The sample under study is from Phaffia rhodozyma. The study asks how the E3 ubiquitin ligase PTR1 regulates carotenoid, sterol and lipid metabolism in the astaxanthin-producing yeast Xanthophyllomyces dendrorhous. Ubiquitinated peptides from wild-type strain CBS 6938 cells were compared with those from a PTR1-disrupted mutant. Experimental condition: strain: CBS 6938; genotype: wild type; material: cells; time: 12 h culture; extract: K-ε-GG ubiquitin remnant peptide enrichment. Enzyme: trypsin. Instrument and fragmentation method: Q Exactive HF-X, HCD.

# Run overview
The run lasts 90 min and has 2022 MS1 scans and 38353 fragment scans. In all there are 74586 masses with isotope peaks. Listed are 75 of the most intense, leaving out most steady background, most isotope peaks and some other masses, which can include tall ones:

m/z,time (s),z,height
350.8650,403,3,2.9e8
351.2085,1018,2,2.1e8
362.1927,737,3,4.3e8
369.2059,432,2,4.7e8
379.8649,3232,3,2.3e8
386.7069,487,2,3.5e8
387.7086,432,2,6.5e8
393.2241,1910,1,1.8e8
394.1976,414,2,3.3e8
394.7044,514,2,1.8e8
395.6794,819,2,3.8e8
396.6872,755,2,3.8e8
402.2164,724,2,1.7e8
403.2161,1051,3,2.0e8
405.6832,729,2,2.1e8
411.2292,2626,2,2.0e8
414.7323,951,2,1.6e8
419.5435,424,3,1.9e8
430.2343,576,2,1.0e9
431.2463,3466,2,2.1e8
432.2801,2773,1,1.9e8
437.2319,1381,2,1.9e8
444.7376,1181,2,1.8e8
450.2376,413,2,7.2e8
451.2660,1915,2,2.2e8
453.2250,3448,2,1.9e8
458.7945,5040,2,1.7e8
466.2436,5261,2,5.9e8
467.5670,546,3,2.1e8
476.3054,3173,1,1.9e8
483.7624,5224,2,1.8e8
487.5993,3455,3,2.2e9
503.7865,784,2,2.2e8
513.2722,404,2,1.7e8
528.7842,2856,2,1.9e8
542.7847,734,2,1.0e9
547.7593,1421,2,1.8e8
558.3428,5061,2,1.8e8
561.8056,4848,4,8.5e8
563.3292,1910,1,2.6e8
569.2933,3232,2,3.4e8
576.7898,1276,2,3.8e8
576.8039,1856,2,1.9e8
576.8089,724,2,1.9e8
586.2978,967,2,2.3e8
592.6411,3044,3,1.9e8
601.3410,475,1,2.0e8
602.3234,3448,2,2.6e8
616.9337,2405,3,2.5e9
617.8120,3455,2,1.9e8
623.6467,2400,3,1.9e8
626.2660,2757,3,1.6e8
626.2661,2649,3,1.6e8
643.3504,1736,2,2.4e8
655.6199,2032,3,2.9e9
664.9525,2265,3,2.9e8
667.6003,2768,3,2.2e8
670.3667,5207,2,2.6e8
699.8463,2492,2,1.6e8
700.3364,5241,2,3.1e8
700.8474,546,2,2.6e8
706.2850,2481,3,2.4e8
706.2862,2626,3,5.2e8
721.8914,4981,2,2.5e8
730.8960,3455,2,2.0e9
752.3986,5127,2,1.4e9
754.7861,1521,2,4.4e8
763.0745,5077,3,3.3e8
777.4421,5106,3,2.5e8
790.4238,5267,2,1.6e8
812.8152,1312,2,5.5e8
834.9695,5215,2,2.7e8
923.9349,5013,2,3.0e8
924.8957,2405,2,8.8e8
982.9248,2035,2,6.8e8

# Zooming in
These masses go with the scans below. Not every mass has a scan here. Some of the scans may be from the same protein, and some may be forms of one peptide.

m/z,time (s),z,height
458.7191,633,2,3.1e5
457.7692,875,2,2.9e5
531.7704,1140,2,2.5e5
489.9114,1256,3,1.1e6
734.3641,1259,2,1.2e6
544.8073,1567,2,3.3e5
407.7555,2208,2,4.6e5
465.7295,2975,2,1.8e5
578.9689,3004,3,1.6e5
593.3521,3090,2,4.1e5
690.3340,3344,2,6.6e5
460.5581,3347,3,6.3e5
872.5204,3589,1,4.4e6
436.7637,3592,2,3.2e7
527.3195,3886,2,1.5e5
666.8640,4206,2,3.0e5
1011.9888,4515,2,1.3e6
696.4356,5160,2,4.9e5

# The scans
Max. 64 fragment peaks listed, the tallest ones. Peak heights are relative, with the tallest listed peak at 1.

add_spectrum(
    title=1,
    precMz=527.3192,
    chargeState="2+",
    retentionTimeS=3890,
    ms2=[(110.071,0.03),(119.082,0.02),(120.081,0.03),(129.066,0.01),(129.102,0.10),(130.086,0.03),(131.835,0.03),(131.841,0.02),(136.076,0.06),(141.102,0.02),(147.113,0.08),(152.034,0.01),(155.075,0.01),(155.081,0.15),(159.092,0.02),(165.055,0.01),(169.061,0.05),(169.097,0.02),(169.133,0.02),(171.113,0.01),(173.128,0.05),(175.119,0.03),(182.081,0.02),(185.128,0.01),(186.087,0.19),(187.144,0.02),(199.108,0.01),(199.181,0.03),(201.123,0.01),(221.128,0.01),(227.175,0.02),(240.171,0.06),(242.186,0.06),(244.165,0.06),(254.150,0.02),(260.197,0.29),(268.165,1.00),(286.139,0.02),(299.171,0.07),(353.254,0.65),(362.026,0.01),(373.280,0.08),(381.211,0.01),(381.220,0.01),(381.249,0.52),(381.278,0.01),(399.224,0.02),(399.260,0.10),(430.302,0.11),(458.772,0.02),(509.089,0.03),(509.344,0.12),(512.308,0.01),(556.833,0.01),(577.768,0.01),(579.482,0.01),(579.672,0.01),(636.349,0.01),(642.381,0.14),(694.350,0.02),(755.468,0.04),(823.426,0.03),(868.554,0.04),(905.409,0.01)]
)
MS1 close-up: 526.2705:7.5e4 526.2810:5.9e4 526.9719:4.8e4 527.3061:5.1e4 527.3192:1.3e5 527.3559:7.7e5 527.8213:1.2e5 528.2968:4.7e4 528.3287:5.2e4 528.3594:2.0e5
Peaks accounted for:
  147.113 y1+
  244.165 y2+
  642.381 y6+
  755.468 y7+
  868.554 y8+
  186.087 b2+
  299.171 b3+
  129.102 y1-H2O+
  130.086 y1-NH3+
  169.061 b2-NH3+
Proposed peptide: GQILPTSLPK
P(correct): 0.90

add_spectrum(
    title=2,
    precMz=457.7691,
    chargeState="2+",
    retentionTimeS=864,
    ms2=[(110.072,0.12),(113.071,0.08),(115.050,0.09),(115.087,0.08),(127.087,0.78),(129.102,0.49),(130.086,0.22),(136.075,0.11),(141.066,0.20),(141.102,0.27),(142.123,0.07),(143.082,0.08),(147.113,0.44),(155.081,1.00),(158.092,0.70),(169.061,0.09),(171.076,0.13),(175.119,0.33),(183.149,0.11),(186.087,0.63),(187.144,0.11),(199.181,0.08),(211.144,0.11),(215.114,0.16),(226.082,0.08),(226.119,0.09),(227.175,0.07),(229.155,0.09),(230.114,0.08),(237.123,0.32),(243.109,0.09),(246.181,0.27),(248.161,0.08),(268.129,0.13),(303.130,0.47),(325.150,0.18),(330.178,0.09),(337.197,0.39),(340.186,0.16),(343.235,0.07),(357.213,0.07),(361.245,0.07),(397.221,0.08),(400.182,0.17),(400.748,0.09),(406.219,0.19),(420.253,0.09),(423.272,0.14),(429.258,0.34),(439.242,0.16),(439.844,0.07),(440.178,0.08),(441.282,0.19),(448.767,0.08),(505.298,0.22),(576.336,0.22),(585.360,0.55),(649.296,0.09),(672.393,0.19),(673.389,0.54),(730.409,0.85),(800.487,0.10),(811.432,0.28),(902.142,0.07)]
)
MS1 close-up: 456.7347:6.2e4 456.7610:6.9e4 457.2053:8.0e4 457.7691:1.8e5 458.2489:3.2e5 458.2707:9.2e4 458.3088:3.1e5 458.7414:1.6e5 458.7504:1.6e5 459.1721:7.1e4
Peaks accounted for:
  147.113 y1+
  246.181 y2+
  585.360 y5+
  672.393 y6+
  330.178 b2+
  129.102 y1-H2O+
  130.086 y1-NH3+
  229.155 y2-NH3+
  357.213 y3-H2O+
  448.767 p-H2O++
Proposed peptide: K(+114.04)SPIEVK
P(correct): 0.90

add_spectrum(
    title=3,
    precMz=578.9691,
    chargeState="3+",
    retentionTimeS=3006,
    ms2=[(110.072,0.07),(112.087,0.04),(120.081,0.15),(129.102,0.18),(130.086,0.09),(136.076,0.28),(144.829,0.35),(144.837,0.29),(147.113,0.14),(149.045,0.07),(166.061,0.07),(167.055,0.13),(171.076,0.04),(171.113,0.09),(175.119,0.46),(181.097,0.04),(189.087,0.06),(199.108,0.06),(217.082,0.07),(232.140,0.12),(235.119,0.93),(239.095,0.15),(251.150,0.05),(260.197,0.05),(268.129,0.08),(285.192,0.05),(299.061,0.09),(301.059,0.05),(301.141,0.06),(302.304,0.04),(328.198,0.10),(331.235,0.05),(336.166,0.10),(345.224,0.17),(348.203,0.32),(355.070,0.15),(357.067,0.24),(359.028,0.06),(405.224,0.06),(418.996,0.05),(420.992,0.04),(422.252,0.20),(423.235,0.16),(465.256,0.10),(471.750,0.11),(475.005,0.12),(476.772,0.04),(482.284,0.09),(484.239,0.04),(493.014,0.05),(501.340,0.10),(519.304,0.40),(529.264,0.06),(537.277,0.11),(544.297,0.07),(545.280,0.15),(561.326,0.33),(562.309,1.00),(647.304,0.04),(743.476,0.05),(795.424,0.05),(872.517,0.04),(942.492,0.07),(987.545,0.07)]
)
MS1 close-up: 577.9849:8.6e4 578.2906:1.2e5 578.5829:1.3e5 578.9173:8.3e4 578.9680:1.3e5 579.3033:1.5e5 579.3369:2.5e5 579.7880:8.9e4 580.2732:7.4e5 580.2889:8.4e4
Peaks accounted for:
  147.113 y1+
  260.197 y2+
  331.235 y3+
  501.340 y5+
  743.476 y6+
  872.517 y7+
  987.545 y8+
  199.108 b2+
  484.239 b5+
  647.304 b6+
  129.102 y1-H2O+
  130.086 y1-NH3+
  181.097 b2-H2O+
  268.129 b3-H2O+
  171.113 a2+
  136.076 immonium Y
Proposed peptide: PTSPTYTDEK(+114.04)GLALK
P(correct): 0.90

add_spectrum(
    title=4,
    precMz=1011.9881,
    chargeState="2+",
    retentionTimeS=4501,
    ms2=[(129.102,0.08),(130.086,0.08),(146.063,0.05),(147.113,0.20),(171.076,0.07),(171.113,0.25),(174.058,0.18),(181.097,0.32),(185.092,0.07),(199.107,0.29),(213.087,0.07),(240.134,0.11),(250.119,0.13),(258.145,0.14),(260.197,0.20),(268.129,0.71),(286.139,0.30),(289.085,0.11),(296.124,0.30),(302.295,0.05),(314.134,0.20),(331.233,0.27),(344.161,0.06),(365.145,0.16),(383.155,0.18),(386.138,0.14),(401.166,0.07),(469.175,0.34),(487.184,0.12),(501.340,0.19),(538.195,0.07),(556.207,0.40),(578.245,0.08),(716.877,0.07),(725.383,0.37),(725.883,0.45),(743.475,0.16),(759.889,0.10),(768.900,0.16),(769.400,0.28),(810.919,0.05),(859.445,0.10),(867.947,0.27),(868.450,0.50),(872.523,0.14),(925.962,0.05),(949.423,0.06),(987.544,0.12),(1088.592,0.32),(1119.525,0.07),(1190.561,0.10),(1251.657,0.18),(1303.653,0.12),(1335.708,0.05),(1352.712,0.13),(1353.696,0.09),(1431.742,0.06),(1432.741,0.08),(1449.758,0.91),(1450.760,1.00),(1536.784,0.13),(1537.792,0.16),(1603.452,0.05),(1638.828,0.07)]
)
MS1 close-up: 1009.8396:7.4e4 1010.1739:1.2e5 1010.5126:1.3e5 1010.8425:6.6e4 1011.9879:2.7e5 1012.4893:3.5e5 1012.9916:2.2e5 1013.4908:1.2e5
Compared with scan 3, the neutral mass is about 288.08 Da heavier. Shared peaks include scan 3's y1+, y2+, y3+, y5+, y6+, y7+ and y8+. Shifted by that mass: scan 3's b2+ to 487.184 (b4+ here).
Peaks accounted for:
  147.113 y1+
  260.197 y2+
  331.233 y3+
  501.340 y5+
  743.475 y6+
  872.523 y7+
  987.544 y8+
  1088.592 y9+
  1251.657 y10+
  1352.712 y11+
  1449.758 y12+
  725.383 y12++
  1536.784 y13+
  768.900 y13++
  867.947 y15++
  174.058 b1+
  289.085 b2+
  386.138 b3+
  487.184 b4+
  129.102 y1-H2O+
  130.086 y1-NH3+
  1431.742 y12-H2O+
  1432.741 y12-NH3+
  759.889 y13-H2O++
  469.175 b4-H2O+
  556.207 b5-H2O+
  146.063 a1+
  171.113 int(GL)
  181.097 int(PT-H2O)
  185.092 int(SP)
  199.107 int(PT)
  213.087 int(DP)
  268.129 int(PTS-H2O)
  286.139 int(PTS)
  296.124 int(DPT-H2O)
  314.134 int(DPT)
  401.166 int(DPTS)
  578.245 int(PTYTD)
  725.883 y12++ 13C
  769.400 y13++ 13C
  868.450 y15++ 13C
  1450.760 y12+ 13C
  1537.792 y13+ 13C
Proposed peptide: (+42.01)-MDPTSPTYTDEK(+114.04)GLALK
P(correct): 0.99

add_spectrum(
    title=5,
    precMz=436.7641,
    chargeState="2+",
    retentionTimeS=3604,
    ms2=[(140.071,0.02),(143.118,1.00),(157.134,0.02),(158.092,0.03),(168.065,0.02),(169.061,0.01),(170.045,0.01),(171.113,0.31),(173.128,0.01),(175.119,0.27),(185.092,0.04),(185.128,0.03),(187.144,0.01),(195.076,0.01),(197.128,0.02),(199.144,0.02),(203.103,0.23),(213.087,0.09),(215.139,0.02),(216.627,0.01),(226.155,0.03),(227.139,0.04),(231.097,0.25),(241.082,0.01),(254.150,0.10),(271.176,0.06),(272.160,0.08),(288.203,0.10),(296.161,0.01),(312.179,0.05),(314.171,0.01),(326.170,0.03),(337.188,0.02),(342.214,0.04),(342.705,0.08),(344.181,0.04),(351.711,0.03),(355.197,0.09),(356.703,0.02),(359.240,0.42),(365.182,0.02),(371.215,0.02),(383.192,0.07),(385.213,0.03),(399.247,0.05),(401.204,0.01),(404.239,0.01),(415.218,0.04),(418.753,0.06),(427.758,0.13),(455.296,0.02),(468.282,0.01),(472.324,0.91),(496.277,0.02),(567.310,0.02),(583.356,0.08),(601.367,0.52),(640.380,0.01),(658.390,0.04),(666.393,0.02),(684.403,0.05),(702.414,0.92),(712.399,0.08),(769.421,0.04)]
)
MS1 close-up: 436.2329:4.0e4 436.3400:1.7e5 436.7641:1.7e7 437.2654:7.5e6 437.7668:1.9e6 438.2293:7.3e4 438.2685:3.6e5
Peaks accounted for:
  175.119 y1+
  288.203 y2+
  359.240 y3+
  472.324 y4+
  601.367 y5+
  702.414 y6+
  351.711 y6++
  171.113 b2+
  272.160 b3+
  401.204 b4+
  158.092 y1-NH3+
  271.176 y2-NH3+
  342.214 y3-NH3+
  455.296 y4-NH3+
  583.356 y5-H2O+
  684.403 y6-H2O+
  342.705 y6-H2O++
  399.247 y7-H2O++
  254.150 b3-H2O+
  383.192 b4-H2O+
  496.277 b5-H2O+
  567.310 b6-H2O+
  143.118 a2+
  427.758 p-H2O++
  157.134 int(LA-CO)
  185.128 int(LA)
  187.144 int(LT-CO)
  197.128 int(LT-H2O)
  203.103 int(TE-CO)
  213.087 int(TE-H2O)
  215.139 int(LT)
  231.097 int(TE)
  296.161 int(ELA-H2O)
  314.171 int(ELA)
  326.170 int(LTE-H2O)
  344.181 int(LTE)
  415.218 int(TELA)
Proposed peptide: GLTELAIR
P(correct): 0.99

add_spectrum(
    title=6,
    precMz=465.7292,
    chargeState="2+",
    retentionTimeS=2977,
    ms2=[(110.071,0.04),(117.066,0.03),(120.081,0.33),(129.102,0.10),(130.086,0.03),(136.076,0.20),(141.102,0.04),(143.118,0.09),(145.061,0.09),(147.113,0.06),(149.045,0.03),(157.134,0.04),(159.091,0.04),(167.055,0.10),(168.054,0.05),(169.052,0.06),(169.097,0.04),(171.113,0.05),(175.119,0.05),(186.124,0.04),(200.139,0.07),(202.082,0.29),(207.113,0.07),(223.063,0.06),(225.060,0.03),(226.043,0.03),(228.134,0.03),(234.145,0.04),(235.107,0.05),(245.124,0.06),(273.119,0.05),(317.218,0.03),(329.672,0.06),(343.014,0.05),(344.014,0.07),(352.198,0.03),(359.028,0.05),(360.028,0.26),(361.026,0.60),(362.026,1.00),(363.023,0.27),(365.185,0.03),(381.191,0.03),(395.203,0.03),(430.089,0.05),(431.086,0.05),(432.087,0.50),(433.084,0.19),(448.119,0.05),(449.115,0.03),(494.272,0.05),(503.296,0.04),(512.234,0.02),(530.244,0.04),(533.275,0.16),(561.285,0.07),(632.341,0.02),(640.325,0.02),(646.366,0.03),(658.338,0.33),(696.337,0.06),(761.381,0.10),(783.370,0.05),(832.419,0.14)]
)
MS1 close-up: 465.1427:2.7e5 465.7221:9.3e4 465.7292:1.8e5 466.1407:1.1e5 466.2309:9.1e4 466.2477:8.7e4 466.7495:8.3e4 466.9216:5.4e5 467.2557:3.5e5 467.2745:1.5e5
Peaks accounted for:
  147.113 y1+
  561.285 y4+
  658.338 y5+
  329.672 y5++
  145.061 b2+
  202.082 b3+
  273.119 b4+
  129.102 y1-H2O+
  130.086 y1-NH3+
  117.066 a2+
  245.124 a4+
  159.091 immonium W
Proposed peptide: SGGAPPWMK
P(correct): 0.99

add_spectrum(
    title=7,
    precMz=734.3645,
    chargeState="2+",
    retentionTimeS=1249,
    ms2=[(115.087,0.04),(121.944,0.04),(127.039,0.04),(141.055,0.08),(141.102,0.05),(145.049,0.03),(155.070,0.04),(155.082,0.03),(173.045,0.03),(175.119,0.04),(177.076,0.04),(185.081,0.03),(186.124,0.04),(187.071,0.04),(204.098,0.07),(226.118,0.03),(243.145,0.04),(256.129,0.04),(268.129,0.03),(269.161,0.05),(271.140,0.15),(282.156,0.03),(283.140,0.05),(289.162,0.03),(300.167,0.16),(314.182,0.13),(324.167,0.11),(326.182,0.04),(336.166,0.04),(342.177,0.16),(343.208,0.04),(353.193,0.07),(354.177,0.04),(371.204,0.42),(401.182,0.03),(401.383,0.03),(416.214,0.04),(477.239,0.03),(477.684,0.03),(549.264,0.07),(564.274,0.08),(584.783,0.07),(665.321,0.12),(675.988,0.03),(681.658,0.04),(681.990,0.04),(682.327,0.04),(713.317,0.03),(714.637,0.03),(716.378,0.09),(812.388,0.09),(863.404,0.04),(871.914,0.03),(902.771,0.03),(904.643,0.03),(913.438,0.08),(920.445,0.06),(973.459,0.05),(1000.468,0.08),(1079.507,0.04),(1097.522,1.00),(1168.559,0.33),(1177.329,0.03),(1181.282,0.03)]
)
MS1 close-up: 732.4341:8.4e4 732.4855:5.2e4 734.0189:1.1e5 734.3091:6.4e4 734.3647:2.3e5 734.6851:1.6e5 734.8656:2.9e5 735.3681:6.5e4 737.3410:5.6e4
Peaks accounted for:
  175.119 y1+
  289.162 y3+
  477.239 y5+
  564.274 y6+
  665.321 y7+
  812.388 y8+
  913.438 y9+
  1000.468 y10+
  1097.522 y11+
  549.264 y11++
  1168.559 y12+
  584.783 y12++
  300.167 b2+
  371.204 b3+
  1079.507 y11-H2O+
  282.156 b2-H2O+
  283.140 b2-NH3+
  353.193 b3-H2O+
  354.177 b3-NH3+
  343.208 a3+
  256.129 int(APS)
  314.182 int(K(+114.04)A)
Proposed peptide: GK(+114.04)APSTFTSSTGGR
P(correct): 0.99

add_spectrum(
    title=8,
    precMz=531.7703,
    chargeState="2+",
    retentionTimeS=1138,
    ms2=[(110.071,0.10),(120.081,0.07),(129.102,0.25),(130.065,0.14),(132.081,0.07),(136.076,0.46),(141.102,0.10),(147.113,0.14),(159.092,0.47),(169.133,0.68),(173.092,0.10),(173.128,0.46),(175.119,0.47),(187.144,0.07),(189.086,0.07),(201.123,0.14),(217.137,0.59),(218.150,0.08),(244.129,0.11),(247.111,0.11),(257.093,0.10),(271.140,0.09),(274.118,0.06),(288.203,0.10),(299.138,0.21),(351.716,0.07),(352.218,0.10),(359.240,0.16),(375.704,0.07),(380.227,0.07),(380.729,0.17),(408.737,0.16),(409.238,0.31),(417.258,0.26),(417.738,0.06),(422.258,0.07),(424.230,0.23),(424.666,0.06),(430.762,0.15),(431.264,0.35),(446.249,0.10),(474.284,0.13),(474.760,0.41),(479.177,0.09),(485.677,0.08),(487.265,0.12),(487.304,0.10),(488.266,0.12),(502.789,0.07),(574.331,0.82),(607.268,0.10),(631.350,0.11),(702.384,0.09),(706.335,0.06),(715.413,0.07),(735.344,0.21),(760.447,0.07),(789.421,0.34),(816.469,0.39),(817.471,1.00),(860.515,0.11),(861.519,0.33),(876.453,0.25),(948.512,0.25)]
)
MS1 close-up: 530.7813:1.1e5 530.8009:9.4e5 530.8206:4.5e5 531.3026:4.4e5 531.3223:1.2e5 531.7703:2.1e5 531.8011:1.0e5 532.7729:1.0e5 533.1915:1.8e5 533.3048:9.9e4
Peaks accounted for:
  175.119 y1+
  417.258 y2+
  631.350 y4+
  702.384 y5+
  789.421 y6+
  876.453 y7+
  274.118 b2+
  159.092 immonium W
Proposed peptide: WSSAVDK(+114.04)R
P(correct): 0.99

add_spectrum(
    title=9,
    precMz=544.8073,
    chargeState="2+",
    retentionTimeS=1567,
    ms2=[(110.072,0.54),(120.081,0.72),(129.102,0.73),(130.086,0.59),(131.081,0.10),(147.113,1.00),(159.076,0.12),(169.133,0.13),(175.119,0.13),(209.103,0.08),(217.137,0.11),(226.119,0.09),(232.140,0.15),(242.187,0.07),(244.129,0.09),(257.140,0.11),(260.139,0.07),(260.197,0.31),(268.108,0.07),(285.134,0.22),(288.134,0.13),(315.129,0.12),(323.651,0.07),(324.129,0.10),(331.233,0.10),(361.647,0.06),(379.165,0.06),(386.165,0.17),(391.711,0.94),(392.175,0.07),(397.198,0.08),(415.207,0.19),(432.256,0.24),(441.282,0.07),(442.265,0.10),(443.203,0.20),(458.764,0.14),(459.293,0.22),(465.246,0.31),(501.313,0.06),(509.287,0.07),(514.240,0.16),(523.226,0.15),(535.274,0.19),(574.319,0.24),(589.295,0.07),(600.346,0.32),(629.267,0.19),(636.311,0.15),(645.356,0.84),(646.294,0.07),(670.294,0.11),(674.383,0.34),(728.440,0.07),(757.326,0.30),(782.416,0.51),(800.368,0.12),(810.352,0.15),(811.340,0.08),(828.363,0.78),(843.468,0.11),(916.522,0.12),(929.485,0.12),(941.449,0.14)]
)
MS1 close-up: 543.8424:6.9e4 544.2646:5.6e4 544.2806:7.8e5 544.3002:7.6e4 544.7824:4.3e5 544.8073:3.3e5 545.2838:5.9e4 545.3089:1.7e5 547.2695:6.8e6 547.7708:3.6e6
Peaks accounted for:
  175.119 y1+
  232.140 y2+
  432.256 y4+
  674.383 y6+
  916.522 y7+
  458.764 y7++
  509.287 y8++
Proposed peptide: ATK(+114.04)EISLGR
P(correct): 0.90

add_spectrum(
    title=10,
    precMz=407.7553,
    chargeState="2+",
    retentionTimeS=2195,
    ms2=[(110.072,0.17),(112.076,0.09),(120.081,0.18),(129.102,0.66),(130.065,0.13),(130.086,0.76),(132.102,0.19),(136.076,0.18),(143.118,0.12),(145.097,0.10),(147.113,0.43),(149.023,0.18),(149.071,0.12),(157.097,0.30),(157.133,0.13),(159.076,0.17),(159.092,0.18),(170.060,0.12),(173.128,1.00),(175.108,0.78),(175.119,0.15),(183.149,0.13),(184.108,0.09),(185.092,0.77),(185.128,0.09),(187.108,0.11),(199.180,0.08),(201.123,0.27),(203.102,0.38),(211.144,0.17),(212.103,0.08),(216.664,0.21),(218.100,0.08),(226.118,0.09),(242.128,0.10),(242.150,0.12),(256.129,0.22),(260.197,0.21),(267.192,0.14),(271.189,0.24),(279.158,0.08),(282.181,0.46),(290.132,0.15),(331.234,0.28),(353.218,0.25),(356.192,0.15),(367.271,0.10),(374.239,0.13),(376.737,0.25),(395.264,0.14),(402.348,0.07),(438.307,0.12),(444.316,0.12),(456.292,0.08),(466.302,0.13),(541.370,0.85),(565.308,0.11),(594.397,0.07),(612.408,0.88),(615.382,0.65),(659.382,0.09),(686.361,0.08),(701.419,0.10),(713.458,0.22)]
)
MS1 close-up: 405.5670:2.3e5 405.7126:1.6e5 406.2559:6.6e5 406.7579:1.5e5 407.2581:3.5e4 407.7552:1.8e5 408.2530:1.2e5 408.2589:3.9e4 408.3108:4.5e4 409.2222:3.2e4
Peaks accounted for:
  147.113 y1+
  260.197 y2+
  331.234 y3+
  444.316 y4+
  541.370 y5+
  271.189 y5++
  612.408 y6+
  713.458 y7+
  203.102 b2+
  129.102 y1-H2O+
  130.086 y1-NH3+
  185.092 b2-H2O+
  256.129 b3-H2O+
  175.108 a2+
  157.133 int(LA-CO)
  183.149 int(PL-CO)
  185.128 int(LA)
  211.144 int(PL)
  282.181 int(APL)
  353.218 int(APLA)
  395.264 int(PLAL)
Proposed peptide: TTAPLALK
P(correct): 0.99

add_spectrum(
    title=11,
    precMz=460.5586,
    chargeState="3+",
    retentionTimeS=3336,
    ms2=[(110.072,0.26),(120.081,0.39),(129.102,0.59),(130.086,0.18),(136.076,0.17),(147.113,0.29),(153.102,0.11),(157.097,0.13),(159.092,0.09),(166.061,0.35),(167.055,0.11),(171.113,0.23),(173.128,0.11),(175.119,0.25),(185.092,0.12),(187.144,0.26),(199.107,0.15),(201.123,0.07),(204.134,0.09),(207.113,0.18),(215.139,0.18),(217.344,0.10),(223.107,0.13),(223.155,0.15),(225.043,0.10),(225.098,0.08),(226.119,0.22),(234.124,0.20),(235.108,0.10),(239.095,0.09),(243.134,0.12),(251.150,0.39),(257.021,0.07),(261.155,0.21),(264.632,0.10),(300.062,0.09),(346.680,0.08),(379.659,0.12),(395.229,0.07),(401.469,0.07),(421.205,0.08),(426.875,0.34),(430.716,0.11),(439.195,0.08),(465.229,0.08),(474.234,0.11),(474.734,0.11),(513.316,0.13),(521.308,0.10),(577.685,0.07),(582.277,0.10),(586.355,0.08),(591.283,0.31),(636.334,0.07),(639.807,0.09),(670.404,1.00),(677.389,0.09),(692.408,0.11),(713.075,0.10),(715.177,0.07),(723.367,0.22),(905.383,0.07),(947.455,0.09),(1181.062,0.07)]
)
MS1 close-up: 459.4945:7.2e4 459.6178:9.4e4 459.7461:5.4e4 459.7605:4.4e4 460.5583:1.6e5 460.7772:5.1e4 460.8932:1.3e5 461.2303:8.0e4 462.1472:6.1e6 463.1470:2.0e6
Peaks accounted for:
  147.113 y1+
  261.155 y2+
  521.308 y4+
  636.334 y5+
  723.367 y6+
  430.716 y7++
  947.455 y8+
  474.234 y8++
  591.283 y10++
  639.807 y11++
  426.875 y11+++
  199.107 b2+
  129.102 y1-H2O+
  130.086 y1-NH3+
  465.229 y8-H2O++
  582.277 y10-H2O++
  171.113 a2+
  110.072 immonium H
  120.081 immonium F
  474.734 y8++ 13C
Proposed peptide: TPSFSHSDFLNK
P(correct): 0.99

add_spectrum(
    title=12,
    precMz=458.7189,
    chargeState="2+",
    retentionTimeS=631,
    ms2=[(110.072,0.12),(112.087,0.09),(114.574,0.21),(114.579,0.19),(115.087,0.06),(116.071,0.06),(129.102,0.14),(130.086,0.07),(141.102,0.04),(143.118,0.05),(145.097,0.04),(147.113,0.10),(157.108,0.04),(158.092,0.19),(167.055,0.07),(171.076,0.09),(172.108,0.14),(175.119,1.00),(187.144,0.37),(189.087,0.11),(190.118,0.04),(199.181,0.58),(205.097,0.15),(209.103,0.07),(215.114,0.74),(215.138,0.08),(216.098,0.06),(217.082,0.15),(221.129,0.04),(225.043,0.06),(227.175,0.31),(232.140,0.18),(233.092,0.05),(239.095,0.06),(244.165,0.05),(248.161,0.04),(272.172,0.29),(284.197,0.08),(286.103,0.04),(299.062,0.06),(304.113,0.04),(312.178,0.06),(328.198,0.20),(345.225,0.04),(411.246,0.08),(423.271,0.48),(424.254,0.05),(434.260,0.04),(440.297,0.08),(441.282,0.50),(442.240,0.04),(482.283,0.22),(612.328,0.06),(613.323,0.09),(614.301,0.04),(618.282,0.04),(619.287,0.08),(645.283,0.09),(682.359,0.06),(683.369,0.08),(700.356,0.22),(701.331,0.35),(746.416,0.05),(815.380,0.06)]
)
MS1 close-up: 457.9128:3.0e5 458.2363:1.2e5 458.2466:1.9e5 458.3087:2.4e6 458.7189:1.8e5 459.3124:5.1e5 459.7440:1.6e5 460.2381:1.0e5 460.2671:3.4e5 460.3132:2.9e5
Peaks accounted for:
  175.119 y1+
  312.178 y2+
  411.246 y3+
  482.283 y4+
  613.323 y5+
  700.356 y6+
  815.380 y7+
  217.082 b2+
  304.113 b3+
  157.108 y1-H2O+
  158.092 y1-NH3+
  286.103 b3-H2O+
  189.087 a2+
  110.072 immonium H
  112.087 immonium R-NH3
Proposed peptide: TDSMAVHR
P(correct): 0.99

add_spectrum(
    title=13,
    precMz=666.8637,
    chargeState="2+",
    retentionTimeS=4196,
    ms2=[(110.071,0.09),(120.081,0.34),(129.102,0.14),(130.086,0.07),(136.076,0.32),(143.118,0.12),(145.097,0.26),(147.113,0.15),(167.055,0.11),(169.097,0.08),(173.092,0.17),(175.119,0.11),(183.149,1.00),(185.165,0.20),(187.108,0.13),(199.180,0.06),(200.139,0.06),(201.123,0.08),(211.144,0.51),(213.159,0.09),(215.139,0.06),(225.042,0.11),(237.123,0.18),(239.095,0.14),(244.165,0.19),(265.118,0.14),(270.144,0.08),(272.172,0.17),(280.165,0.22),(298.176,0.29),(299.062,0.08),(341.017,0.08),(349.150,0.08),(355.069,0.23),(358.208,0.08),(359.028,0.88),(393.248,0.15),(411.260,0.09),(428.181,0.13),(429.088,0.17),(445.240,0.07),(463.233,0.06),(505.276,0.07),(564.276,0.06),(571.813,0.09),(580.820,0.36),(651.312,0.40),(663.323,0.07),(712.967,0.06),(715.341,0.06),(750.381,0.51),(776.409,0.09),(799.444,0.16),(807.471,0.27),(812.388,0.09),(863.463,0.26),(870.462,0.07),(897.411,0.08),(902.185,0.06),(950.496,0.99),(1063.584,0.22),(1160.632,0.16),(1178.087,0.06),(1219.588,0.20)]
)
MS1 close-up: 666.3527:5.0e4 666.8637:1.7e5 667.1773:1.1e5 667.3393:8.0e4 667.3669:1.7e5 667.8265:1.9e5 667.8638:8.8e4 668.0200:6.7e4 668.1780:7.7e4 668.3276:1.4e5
Peaks accounted for:
  147.113 y1+
  463.233 y4+
  564.276 y5+
  651.312 y6+
  750.381 y7+
  863.463 y8+
  950.496 y9+
  1063.584 y10+
  1160.632 y11+
  580.820 y11++
  173.092 b2+
  270.144 b3+
  129.102 y1-H2O+
  130.086 y1-NH3+
  200.139 y2-H2O+
  201.123 y2-NH3+
  571.813 y11-H2O++
  145.097 a2+
  280.165 int(PLS-H2O)
  298.176 int(PLS)
  411.260 int(PLSI)
Proposed peptide: TAPLSIVSTNMAK
P(correct): 0.99

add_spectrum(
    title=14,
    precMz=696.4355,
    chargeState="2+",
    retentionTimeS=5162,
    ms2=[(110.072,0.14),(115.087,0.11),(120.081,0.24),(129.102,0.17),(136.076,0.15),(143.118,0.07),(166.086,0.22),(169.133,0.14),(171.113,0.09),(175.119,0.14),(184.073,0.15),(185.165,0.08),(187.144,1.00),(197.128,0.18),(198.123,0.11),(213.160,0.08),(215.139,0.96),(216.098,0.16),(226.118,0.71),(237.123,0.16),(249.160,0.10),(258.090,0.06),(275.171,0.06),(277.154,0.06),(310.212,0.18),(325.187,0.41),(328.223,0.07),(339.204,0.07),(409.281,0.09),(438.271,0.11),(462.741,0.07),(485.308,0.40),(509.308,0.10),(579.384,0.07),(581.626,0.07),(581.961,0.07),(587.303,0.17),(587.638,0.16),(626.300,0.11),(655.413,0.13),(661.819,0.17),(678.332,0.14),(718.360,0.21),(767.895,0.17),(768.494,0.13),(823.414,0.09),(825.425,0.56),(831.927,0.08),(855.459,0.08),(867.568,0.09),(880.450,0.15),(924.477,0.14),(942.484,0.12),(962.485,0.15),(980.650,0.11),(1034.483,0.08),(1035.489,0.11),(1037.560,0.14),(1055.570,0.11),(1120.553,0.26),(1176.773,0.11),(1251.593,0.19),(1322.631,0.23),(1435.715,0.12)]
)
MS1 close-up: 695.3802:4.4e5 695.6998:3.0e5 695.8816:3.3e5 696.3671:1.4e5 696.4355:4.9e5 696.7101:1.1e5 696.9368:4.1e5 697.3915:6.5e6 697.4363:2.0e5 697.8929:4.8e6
Peaks accounted for:
  275.171 y2+
  485.308 y4+
  655.413 y6+
  768.494 y7+
  867.568 y8+
  980.650 y9+
  1176.773 y11+
  216.098 b2+
  129.102 y1-H2O+
Proposed peptide: SQPVLVLGIPIQK
P(correct): 0.90
Probable second peptide in the scan: TIIPQVLAMGTHPNYLYR, charge 3, m/z 696.38; its peaks: y1+ 175.119, b2+ 215.139, b3+ 328.223, y6+ 825.425, y7+ 962.485, y9+ 1120.553, y10+ 1251.593, y11+ 1322.631, y12+ 1435.715

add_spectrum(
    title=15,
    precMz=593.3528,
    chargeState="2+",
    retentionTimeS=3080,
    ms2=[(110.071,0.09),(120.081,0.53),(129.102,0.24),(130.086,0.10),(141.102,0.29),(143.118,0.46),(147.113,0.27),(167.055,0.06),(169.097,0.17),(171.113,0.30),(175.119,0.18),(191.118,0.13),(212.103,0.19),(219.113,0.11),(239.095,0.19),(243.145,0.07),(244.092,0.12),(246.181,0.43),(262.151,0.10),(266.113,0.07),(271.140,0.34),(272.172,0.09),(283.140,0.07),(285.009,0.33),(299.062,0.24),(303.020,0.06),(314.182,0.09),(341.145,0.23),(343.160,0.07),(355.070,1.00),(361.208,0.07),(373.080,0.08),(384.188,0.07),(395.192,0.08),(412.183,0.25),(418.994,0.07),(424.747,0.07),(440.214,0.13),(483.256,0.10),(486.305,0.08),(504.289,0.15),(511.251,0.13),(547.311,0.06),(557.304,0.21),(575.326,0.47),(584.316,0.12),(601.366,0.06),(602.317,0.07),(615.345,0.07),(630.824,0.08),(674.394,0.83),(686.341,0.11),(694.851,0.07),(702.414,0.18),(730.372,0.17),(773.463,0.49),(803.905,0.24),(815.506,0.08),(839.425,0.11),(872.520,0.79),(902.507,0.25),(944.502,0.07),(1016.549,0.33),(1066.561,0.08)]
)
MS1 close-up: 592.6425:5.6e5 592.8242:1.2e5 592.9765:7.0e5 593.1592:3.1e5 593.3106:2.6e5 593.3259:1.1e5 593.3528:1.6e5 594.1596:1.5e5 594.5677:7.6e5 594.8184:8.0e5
Relative to scan 5, this peptide measures about 313.18 Da heavier. Recurring here: scan 5's y1+, y5+ and y6+.
Peaks accounted for:
  175.119 y1+
  601.366 y5+
  702.414 y6+
  815.506 y7+
  872.520 y8+
  314.182 b2+
Proposed peptide: AK(+114.04)GLTELAIR
P(correct): 0.90

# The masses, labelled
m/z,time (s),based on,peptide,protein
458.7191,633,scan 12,TDSMAVHR,Uncharacterized protein (A0A0F7SU17)
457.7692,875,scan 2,K(+114.04)SPIEVK,Uncharacterized protein (A0A0F7SU17)
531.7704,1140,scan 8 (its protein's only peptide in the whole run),WSSAVDK(+114.04)R,Uncharacterized protein (A0A0F7SPC3) (rests on one peptide)
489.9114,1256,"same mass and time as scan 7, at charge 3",GK(+114.04)APSTFTSSTGGR,Amino acid transporters (A0A0F7SHI0)
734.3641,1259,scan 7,GK(+114.04)APSTFTSSTGGR,Amino acid transporters (A0A0F7SHI0)
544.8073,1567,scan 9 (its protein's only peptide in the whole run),ATK(+114.04)EISLGR,Uncharacterized protein (A0A0F7SK49) (rests on one peptide)
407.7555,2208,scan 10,TTAPLALK,Pentatricopeptide repeat (A0A0F7SPS2)
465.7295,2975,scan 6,SGGAPPWMK,Pentatricopeptide repeat (A0A0F7SPS2)
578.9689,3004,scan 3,PTSPTYTDEK(+114.04)GLALK,Amino acid transporters (A0A0F7SHI0)
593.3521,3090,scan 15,AK(+114.04)GLTELAIR,Uncharacterized protein (A0A0F7SU17)
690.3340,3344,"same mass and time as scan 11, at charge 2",TPSFSHSDFLNK,Pentatricopeptide repeat (A0A0F7SPS2)
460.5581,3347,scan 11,TPSFSHSDFLNK,Pentatricopeptide repeat (A0A0F7SPS2)
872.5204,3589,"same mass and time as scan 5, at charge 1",GLTELAIR,Uncharacterized protein (A0A0F7SU17)
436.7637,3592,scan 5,GLTELAIR,Uncharacterized protein (A0A0F7SU17)
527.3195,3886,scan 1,GQILPTSLPK,Pentatricopeptide repeat (A0A0F7SPS2)
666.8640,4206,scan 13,TAPLSIVSTNMAK,Uncharacterized protein (A0A0F7SU17)
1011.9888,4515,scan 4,(+42.01)-MDPTSPTYTDEK(+114.04)GLALK,Amino acid transporters (A0A0F7SHI0)
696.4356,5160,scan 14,SQPVLVLGIPIQK,Pentatricopeptide repeat (A0A0F7SPS2)

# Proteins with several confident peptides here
- Scans 1, 6, 10, 11 and 14: 5 peptides of Pentatricopeptide repeat (A0A0F7SPS2, Phaffia rhodozyma). These scans cover residues 96-103, 173-181, 705-716 and 790-812 of its 863 residues.
- Scans 2, 5, 12, 13 and 15: 5 peptides of Uncharacterized protein (A0A0F7SU17, Phaffia rhodozyma). These scans cover residues 143-149, 238-247, 455-462 and 479-491 of its 618 residues.
- Scans 3, 4 and 7: 3 peptides of Amino acid transporters (A0A0F7SHI0, Phaffia rhodozyma). These scans cover residues 1-17 and 42-55 of its 510 residues.